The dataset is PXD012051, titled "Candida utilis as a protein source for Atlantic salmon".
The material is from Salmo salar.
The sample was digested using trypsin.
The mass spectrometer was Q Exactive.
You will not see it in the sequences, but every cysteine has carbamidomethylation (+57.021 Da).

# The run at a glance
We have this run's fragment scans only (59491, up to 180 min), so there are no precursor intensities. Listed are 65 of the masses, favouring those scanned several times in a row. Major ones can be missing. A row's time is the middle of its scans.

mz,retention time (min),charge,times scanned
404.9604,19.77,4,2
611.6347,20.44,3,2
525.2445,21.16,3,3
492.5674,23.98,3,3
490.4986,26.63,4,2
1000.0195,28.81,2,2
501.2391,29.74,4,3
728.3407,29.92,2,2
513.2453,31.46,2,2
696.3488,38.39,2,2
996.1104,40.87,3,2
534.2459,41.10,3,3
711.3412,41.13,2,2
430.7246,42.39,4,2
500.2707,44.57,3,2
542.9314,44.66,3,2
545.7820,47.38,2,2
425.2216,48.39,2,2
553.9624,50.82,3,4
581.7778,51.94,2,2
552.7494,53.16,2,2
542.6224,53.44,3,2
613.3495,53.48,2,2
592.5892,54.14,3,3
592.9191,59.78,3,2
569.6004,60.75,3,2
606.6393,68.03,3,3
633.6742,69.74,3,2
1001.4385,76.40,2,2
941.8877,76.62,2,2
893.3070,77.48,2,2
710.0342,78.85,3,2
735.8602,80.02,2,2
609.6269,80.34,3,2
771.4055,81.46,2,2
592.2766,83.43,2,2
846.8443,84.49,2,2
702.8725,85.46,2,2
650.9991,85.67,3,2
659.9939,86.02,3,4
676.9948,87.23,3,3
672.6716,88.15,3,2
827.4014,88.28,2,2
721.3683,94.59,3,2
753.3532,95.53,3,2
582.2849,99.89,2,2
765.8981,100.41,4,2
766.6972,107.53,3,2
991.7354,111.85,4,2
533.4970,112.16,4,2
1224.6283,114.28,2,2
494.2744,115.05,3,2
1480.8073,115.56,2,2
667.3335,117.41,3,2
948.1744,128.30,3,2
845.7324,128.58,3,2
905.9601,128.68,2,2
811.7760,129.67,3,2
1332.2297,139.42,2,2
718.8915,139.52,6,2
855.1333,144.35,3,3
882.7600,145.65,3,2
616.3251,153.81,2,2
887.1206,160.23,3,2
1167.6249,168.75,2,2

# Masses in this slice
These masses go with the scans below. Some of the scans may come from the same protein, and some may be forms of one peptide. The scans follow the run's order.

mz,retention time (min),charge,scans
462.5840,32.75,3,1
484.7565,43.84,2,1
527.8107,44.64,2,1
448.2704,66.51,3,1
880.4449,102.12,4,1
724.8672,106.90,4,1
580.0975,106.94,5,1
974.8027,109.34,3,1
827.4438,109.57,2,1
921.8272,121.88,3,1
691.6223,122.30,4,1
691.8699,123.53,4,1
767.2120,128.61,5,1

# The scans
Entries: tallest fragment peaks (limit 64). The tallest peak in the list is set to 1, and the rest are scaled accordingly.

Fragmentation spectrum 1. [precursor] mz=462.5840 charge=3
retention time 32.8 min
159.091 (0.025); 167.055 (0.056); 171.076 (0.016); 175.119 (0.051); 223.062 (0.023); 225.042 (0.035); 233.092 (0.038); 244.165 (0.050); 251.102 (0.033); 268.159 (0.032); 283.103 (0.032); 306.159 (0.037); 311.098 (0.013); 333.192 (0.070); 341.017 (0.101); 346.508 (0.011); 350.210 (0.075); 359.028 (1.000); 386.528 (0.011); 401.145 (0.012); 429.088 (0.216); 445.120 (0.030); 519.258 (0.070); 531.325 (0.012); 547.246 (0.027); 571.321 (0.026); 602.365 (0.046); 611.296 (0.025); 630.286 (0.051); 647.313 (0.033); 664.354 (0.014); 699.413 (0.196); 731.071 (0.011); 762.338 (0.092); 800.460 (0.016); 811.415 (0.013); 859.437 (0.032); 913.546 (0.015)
Peak labels: 350.210: y6^2, 531.325: y4, 602.365: y5, 699.413: y6, 800.460: y7, 913.546: y8
Hits:
* NTEQLTPAIRDK, probability 0.90
Source protein: Alpha-2-macroglobulin (LOC106580921, A0A1S3NRT6)

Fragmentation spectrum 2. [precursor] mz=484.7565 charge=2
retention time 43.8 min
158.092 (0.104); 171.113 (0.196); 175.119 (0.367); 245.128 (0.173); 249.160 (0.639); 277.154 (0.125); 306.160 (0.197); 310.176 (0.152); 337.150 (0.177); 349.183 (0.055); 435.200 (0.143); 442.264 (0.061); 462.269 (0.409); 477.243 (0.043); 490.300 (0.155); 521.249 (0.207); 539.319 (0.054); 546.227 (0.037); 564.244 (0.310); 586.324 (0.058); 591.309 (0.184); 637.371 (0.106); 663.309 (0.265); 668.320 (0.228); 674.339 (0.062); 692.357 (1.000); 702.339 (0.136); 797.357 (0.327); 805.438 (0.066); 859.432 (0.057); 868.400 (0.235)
Peak labels: 158.092: y1-NH3, 175.119: y1, 249.160: a2, 277.154: b2, 349.183: y3, 462.269: y4, 591.309: y5, 692.357: y6, 805.438: y7
Hits:
* YLTELSSR, probability 0.99
Source protein: Alpha-2-macroglobulin (LOC106580921, A0A1S3NRT6)

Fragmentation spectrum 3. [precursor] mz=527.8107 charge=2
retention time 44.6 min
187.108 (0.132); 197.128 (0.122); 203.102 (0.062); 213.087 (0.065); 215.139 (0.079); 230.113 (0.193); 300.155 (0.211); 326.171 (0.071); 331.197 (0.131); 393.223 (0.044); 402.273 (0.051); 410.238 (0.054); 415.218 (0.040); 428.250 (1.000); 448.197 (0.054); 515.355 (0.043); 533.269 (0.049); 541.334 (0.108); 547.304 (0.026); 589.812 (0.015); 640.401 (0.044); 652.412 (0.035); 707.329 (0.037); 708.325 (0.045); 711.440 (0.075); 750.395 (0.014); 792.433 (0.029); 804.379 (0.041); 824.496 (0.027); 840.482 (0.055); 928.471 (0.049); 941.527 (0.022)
Peak labels: 197.128: b2-H2O, 215.139: b2, 300.155: internal EAV, 326.171: b3-H2O, 331.197: y3, 410.238: y4-H2O, 415.218: b4, 428.250: y4, 541.334: y5, 640.401: y6, 711.440: y7, 840.482: y8, 941.527: y9
Hits:
* LTEAVIPPSK, probability 0.99
Source protein: Lumican (lum, A0A1S3N0Y4)

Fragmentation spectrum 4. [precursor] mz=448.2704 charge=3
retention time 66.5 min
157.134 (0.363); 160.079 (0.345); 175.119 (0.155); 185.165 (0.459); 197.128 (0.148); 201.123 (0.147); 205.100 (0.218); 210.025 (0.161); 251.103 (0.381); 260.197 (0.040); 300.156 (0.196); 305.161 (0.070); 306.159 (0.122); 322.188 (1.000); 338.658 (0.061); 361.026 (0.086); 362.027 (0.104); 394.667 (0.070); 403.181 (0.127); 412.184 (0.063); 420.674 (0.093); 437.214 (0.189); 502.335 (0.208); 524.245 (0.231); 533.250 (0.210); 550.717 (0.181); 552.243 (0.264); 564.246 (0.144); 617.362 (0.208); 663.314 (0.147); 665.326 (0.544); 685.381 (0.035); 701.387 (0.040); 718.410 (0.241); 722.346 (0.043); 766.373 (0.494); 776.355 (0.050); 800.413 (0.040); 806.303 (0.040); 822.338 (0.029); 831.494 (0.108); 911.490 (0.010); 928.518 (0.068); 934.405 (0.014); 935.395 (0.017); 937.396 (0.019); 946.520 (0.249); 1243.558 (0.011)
Peak labels: 185.165: a2, 260.197: y2, 502.335: y4, 617.362: y5, 701.387: y6-NH3, 718.410: y6, 831.494: y7, 928.518: y8-H2O, 946.520: y8
Hits:
* LVAIDLTN[Deamidated]NKLK, probability 0.95
* LVAIDLTNN[Deamidated]KLK, probability 0.05
Too few site-determining ions to place the modification firmly.
Source protein: Lumican (lum, A0A1S3N0Y4)

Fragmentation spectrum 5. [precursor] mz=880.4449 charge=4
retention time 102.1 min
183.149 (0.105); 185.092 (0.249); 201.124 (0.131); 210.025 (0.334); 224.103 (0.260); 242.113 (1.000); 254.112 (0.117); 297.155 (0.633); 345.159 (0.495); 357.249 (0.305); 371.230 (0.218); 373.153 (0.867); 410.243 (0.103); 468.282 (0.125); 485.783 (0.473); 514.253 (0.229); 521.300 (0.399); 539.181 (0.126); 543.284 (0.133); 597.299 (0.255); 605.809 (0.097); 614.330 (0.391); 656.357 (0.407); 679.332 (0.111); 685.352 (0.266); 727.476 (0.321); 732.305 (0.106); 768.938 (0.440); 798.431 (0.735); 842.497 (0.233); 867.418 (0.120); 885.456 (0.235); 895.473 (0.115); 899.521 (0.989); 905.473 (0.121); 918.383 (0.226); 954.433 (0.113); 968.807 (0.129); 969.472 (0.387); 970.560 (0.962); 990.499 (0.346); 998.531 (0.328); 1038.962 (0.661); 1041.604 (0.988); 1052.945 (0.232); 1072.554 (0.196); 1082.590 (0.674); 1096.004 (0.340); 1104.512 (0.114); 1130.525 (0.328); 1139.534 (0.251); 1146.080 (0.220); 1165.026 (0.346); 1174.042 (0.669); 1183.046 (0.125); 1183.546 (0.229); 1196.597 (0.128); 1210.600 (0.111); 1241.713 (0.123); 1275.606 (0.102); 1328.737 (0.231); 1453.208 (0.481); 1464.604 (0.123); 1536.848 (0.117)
Peak labels: 185.092: internal PS, 201.124: internal SL, 224.103: internal PSG-H2O, 242.113: internal PSG, 357.249: y3, 371.230: internal LKE, 373.153: internal PSGM, 468.282: y4-H2O, 485.783: y9^2, 514.253: internal PSSLE, 521.300: y10^2, 597.299: b6-NH3, 605.809: b12-H2O^2, 614.330: b6, 656.357: y13-NH3^2, 679.332: b13-H2O^2, 727.476: y6, 798.431: b8, 842.497: y7, 885.456: b9, 895.473: y17-H2O^2, 899.521: y8, 968.807: b28^3, 970.560: y9, 990.499: y19^2, 998.531: b10, 1038.962: b19^2, 1041.604: y10, 1130.525: b21-NH3^2, 1174.042: b22-NH3^2, 1210.600: b12-H2O, 1241.713: y12, 1328.737: y13
Hits:
* KLPSGMPSSLETFYGDHNDISSIAAGDLKELPK at M+1, probability 0.45
* KLPSGMPSSLETFYGDHN[Deamidated]DISSIAAGDLKELPK, probability 0.30
A deamidated peptide is hard to tell from a heavier isotope of the unmodified one.
Source protein: Lumican (lum, A0A1S3N0Y4), if the peptide is right

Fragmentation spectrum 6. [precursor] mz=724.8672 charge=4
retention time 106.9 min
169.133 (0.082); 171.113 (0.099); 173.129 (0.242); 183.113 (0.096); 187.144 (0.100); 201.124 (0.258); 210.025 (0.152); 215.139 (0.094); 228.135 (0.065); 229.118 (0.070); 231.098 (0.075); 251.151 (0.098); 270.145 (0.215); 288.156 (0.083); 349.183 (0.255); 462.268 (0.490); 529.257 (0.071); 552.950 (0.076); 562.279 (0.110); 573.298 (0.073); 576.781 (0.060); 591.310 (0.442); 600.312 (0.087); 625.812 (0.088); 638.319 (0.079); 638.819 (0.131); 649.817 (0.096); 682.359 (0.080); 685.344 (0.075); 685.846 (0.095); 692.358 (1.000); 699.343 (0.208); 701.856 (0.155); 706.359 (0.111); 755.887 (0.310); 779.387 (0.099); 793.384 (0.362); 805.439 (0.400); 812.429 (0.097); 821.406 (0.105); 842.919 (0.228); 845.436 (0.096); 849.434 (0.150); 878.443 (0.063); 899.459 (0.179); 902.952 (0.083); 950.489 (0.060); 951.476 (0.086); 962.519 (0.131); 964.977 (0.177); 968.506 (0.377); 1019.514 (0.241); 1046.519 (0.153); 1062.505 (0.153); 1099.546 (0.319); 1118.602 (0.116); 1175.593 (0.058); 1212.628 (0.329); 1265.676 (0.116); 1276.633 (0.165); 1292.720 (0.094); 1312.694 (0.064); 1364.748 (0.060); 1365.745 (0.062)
Relative to scan 2, the neutral mass is about 1927.94 Da heavier. The peaks in common include scan 2's y3, y4, y5, y6 and y7.
Peak labels: 173.129: internal SL-CO, 183.113: internal SL-H2O, 187.144: internal LT-CO, 201.124: internal SL, 215.139: internal LT, 231.098: internal TE, 270.145: b3-H2O, 288.156: b3, 349.183: y3, 462.268: y4, 529.257: b14^3, 562.279: b15^3, 573.298: y5-H2O, 591.310: y5, 692.358: y6, 793.384: b14^2, 805.439: y7, 842.919: b15^2, 899.459: b16^2, 950.489: y8-H2O, 951.476: y8-NH3, 964.977: b17^2, 968.506: y8, 1019.514: b9, 1046.519: b18^2, 1099.546: y9, 1212.628: y10
Hits:
* SSLFVDRVDAKDDHVLMYLTELSSR, probability 0.98
Source protein: Alpha-2-macroglobulin (LOC106580921, A0A1S3NRT6)

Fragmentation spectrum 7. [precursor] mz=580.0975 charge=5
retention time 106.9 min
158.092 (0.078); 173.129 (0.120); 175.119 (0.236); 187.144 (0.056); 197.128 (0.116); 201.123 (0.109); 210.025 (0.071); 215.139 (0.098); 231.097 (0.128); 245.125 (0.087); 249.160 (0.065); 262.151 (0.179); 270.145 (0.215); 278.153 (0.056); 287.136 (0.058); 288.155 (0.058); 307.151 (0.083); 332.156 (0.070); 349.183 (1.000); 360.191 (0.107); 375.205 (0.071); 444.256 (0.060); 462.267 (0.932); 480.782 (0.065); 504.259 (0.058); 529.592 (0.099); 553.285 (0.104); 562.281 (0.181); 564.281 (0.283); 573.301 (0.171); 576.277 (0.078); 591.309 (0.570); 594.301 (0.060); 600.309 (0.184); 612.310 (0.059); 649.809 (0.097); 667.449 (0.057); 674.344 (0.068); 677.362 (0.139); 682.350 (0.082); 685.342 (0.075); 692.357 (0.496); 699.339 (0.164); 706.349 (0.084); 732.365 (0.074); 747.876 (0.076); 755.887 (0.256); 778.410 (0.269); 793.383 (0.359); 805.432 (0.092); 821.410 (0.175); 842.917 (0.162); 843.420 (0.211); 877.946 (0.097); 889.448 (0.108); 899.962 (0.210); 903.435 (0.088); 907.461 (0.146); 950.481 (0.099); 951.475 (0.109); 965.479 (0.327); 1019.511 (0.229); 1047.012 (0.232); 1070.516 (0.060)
Same neutral mass as scan 6, in a different charge state and at about the same time. Shared peaks include scan 6's b9, b14^2, b15^2, b15^3, y3, y4, y5 and y6.
Peak labels: 158.092: y1-NH3, 173.129: internal SL-CO, 175.119: y1, 187.144: internal LT-CO, 197.128: internal LT-H2O, 201.123: internal SL, 215.139: internal LT, 231.097: internal TE, 245.125: y2-NH3, 262.151: y2, 270.145: b3-H2O, 288.155: b3, 332.156: y3-NH3, 349.183: y3, 444.256: y4-H2O, 462.267: y4, 562.281: b15^3, 573.301: y5-H2O, 591.309: y5, 674.344: y6-H2O, 692.357: y6, 793.383: b14^2, 821.410: y21^3, 842.917: b15^2, 843.420: b15^2 iso1, 951.475: y8-NH3, 1019.511: b9
Hits:
* SSLFVDRVDAKDDHVLMYLTELSSR, probability 0.99
Source protein: Alpha-2-macroglobulin (LOC106580921, A0A1S3NRT6)

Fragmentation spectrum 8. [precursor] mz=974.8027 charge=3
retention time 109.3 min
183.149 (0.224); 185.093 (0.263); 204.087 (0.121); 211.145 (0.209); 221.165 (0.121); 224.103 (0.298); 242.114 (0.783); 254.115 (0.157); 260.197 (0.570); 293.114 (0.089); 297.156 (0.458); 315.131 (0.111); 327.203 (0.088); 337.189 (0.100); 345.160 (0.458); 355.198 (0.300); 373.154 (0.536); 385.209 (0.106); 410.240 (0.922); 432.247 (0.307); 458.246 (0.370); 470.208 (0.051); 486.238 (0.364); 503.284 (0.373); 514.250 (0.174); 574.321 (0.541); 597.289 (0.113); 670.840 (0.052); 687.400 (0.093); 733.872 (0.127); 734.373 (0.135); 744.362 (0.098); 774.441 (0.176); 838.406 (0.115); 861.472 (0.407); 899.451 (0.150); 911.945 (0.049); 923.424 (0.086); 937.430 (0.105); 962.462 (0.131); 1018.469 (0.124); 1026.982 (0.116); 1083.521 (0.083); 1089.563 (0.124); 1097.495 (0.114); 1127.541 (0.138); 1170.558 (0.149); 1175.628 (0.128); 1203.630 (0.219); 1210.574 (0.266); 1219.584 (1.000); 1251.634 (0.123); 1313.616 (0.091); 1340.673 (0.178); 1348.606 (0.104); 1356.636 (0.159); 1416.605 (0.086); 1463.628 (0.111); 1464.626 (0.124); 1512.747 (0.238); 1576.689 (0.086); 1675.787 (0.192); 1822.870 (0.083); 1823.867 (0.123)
Peak labels: 183.149: a2, 185.093: internal PS, 211.145: b2, 224.103: internal PSG-H2O, 242.114: internal PSG, 260.197: y2, 315.131: internal AAGD, 327.203: a4, 337.189: b4-H2O, 355.198: b4, 373.154: internal PSGM, 385.209: internal PSSL, 432.247: y4, 458.246: a5, 470.208: internal PSGMP, 486.238: b5, 503.284: y5, 514.250: internal PSSLE, 574.321: y6, 670.840: y13^2, 687.400: y7, 774.441: y8, 838.406: y16^2, 861.472: y9, 911.945: y17^2, 962.462: y18^2, 1018.469: y19-NH3^2, 1026.982: y19^2, 1083.521: y20^2, 1089.563: y11, 1170.558: y22^2, 1203.630: y12, 1210.574: b23^2, 1340.673: y13, 1356.636: y26^2, 1512.747: y15, 1675.787: y16, 1822.870: y17, 1823.867: y17 iso1
Hits:
* LPSGMPSSLETFYGDHNDISSIAAGDLK, probability 0.99
Source protein: Lumican (lum, A0A1S3N0Y4)

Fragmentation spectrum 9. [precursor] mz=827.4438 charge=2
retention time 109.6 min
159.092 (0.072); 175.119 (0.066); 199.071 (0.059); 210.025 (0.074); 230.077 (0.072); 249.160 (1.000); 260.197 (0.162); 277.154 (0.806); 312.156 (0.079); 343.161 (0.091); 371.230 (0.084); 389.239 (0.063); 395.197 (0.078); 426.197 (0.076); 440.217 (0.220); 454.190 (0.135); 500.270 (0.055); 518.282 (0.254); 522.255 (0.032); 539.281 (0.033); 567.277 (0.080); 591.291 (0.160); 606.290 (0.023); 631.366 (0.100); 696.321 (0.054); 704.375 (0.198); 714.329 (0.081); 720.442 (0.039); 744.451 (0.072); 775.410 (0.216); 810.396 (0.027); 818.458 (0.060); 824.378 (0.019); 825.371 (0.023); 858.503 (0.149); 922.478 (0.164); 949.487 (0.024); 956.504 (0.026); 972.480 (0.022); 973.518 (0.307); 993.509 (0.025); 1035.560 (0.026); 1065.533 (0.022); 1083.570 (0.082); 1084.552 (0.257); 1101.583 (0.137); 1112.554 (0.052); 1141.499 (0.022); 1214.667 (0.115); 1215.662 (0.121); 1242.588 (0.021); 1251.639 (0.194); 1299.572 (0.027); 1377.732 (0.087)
Peak labels: 230.077: internal N[Deamidated]N, 249.160: a2, 260.197: y2, 277.154: b2, 343.161: internal N[Deamidated]NL, 371.230: y3-H2O, 389.239: y3, 440.217: b3, 500.270: y4-H2O, 518.282: y4, 631.366: y5, 744.451: y6, 973.518: y8, 1083.570: y9-H2O, 1084.552: y9-NH3, 1101.583: y9, 1214.667: y10, 1215.662: y10 iso1, 1377.732: y11
Hits:
* YLYLQN[Deamidated]NLIEEIK, probability 0.85
* YLYLQNN[Deamidated]LIEEIK, probability 0.15
Too few site-determining ions to place the modification firmly.
Source protein: Lumican (lum, A0A1S3N0Y4)

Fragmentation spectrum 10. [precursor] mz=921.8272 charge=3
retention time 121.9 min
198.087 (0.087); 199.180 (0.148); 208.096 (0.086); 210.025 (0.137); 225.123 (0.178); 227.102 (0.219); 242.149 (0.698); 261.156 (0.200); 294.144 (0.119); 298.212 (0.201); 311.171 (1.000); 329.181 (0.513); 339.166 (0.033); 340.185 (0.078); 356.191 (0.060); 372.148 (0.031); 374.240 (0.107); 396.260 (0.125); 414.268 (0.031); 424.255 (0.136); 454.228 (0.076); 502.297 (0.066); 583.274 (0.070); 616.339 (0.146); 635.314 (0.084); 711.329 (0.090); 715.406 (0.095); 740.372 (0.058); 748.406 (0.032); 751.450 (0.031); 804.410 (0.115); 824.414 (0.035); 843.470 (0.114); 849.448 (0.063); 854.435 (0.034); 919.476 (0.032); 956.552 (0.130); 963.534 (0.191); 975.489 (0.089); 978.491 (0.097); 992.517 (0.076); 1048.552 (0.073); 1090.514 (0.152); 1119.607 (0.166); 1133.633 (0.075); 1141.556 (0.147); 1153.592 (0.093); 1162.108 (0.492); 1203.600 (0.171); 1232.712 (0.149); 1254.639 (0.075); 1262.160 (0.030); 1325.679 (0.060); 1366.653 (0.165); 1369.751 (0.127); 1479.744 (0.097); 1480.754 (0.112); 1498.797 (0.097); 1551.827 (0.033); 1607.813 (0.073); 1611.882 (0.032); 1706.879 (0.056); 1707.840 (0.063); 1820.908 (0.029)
Peak labels: 225.123: b2-NH3, 227.102: internal PE, 242.149: b2, 261.156: y2, 311.171: b3-H2O, 329.181: b3, 340.185: internal IPE, 356.191: internal NQI, 372.148: internal NEQ, 374.240: y3, 424.255: b4-H2O, 454.228: internal PEIN, 502.297: y4, 583.274: internal PEINE, 616.339: y5, 711.329: internal PEINEQ, 715.406: y6, 843.470: y7, 956.552: y8, 1048.552: y17^2, 1119.607: y9, 1232.712: y10, 1325.679: y22^2, 1369.751: y11, 1498.797: y12, 1611.882: y13
Hits:
* LQSIPEINEQLEHLYLQVNQINK, probability 0.99
Source protein: a variant or close relative of Lumican (lum, A0A1S3N0Y4)

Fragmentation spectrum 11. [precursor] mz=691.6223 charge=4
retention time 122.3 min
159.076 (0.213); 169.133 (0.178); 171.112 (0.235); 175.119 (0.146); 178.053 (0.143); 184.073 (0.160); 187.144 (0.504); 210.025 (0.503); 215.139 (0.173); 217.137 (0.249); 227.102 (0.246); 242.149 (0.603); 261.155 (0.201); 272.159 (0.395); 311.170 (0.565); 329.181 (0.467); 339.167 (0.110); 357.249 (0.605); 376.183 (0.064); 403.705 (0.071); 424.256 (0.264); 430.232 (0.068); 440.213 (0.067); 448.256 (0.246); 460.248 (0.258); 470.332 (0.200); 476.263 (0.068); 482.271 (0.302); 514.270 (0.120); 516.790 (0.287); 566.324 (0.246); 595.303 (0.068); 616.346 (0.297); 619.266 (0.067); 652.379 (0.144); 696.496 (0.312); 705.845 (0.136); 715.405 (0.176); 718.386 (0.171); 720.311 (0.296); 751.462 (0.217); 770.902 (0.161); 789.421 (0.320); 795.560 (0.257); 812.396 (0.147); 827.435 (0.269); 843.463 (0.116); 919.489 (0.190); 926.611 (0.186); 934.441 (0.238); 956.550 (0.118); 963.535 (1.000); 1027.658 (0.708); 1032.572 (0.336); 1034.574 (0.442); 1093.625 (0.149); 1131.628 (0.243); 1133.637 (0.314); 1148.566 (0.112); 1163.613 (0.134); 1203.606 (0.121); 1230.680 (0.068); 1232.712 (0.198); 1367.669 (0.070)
Same neutral mass as scan 10, in a different charge state and at about the same time. Shared peaks include that scan's b2, b3, y2, y5, y6, y7, y8 and y10.
Peak labels: 242.149: b2, 261.155: y2, 311.170: b3-H2O, 329.181: b3, 424.256: b4-H2O, 616.346: y5, 715.405: y6, 843.463: y7, 956.550: y8, 1232.712: y10
Hits:
* LQSIPEINEQLEHLYLQVNQINK, probability 0.90
Source protein: a variant or close relative of Lumican (lum, A0A1S3N0Y4)
Likely interfering peptide: GEGITMVLILPLK (2+, m/z 692.41): 357.249: y3, 470.332: y4, 696.496: y6, 926.611: y8, 1027.658: y9

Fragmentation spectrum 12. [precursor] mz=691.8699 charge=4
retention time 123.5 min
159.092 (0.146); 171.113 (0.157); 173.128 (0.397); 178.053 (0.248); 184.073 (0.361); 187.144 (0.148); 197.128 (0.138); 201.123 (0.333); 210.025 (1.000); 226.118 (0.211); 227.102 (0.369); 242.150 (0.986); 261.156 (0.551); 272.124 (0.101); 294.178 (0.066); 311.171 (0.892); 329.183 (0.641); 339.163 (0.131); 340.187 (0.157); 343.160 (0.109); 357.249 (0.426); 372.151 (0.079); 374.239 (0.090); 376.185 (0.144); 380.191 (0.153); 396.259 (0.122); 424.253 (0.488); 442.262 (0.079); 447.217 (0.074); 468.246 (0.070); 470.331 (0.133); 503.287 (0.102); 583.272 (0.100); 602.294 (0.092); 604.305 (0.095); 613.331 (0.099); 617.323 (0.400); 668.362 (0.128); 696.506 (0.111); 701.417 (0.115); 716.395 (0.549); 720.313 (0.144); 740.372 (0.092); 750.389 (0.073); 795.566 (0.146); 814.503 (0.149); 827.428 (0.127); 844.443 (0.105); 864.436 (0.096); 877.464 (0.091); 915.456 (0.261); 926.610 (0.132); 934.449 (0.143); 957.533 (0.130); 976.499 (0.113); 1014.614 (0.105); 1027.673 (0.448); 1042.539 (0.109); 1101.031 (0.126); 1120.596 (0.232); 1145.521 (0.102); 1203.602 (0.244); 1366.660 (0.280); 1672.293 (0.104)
Peak labels: 242.150: b2, 261.156: y2, 311.171: b3-H2O, 329.183: b3, 340.187: internal IPE, 343.160: internal VNE, 372.151: internal NEQ, 374.239: y3, 380.191: internal LEH, 424.253: b4-H2O, 442.262: b4, 503.287: y4, 583.272: internal PEINE, 617.323: y5, 668.362: b6, 716.395: y6, 750.389: y12^2, 827.428: y7-NH3, 844.443: y7, 877.464: b8-H2O, 957.533: y8, 1120.596: y9
Hits:
* LQSIPEINEQLEHLYLQVNEINK, probability 0.99
Source protein: Lumican (lum, A0A1S3N0Y4)

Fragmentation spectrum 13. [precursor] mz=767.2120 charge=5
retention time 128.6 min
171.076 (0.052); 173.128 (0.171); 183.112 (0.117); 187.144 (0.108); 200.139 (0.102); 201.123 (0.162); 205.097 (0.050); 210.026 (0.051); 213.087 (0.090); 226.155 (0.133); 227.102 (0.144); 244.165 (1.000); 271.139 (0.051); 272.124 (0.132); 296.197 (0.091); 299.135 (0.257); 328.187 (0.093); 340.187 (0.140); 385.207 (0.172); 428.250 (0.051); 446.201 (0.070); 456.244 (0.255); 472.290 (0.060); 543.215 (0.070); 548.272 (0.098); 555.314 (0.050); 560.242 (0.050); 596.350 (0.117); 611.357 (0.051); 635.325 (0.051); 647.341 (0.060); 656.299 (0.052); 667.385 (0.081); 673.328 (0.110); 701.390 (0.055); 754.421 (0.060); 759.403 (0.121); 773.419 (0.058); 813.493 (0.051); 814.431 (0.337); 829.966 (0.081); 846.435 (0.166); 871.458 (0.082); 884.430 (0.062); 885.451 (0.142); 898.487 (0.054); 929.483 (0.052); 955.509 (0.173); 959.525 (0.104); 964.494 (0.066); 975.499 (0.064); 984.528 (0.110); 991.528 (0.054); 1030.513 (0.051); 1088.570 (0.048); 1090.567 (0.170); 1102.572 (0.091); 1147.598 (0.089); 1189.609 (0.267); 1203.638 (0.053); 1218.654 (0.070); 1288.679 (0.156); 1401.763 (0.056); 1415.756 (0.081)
Peak labels: 173.128: a2, 183.112: b2-H2O, 201.123: b2, 205.097: internal GF, 213.087: internal PD, 226.155: y2-H2O, 244.165: y2, 296.197: b3-H2O, 328.187: internal IVD, 428.250: b4, 456.244: y4, 555.314: y5, 759.403: y7, 773.419: y14^2, 829.966: y15^2, 846.435: y8, 871.458: b23^3, 959.525: y9, 964.494: b17^2, 1030.513: b9-NH3, 1090.567: y10, 1218.654: y11
Hits:
* VTLNLQSQYHGKELTTNMIIVDLKMLSGFVPDPK at M+2, probability 0.85
Source protein: Alpha-2-macroglobulin (LOC106580921, A0A1S3NRT6)

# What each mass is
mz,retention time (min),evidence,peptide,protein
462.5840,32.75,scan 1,NTEQLTPAIRDK,Alpha-2-macroglobulin (A0A1S3NRT6)
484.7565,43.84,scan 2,YLTELSSR,Alpha-2-macroglobulin (A0A1S3NRT6)
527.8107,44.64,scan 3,LTEAVIPPSK,lum
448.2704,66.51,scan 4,LVAIDLTN[Deamidated]NKLK (site uncertain),lum
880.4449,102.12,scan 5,KLPSGMPSSLETFYGDHNDISSIAAGDLKELPK at M+1 (only a guess),"lum, if the peptide is right"
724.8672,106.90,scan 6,SSLFVDRVDAKDDHVLMYLTELSSR,Alpha-2-macroglobulin (A0A1S3NRT6)
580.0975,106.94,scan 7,SSLFVDRVDAKDDHVLMYLTELSSR,Alpha-2-macroglobulin (A0A1S3NRT6)
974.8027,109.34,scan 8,LPSGMPSSLETFYGDHNDISSIAAGDLK,lum
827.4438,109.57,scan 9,YLYLQN[Deamidated]NLIEEIK (site uncertain),lum
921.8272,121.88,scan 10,LQSIPEINEQLEHLYLQVNQINK,a variant or close relative of lum
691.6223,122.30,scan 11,LQSIPEINEQLEHLYLQVNQINK,a variant or close relative of lum
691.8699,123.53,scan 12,LQSIPEINEQLEHLYLQVNEINK,lum
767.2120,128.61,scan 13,VTLNLQSQYHGKELTTNMIIVDLKMLSGFVPDPK at M+2,Alpha-2-macroglobulin (A0A1S3NRT6)

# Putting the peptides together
- Scans 1, 2, 6, 7 and 13: 4 peptides of Alpha-2-macroglobulin (LOC106580921, A0A1S3NRT6). These scans cover residues 1007-1018, 1353-1386 and 1393-1417 of its 1461 residues.
- Scans 3, 4, 8, 9, 10, 11 and 12: 6 peptides of Lumican (lum, A0A1S3N0Y4) or of its close relatives. Scan 5 may belong here too.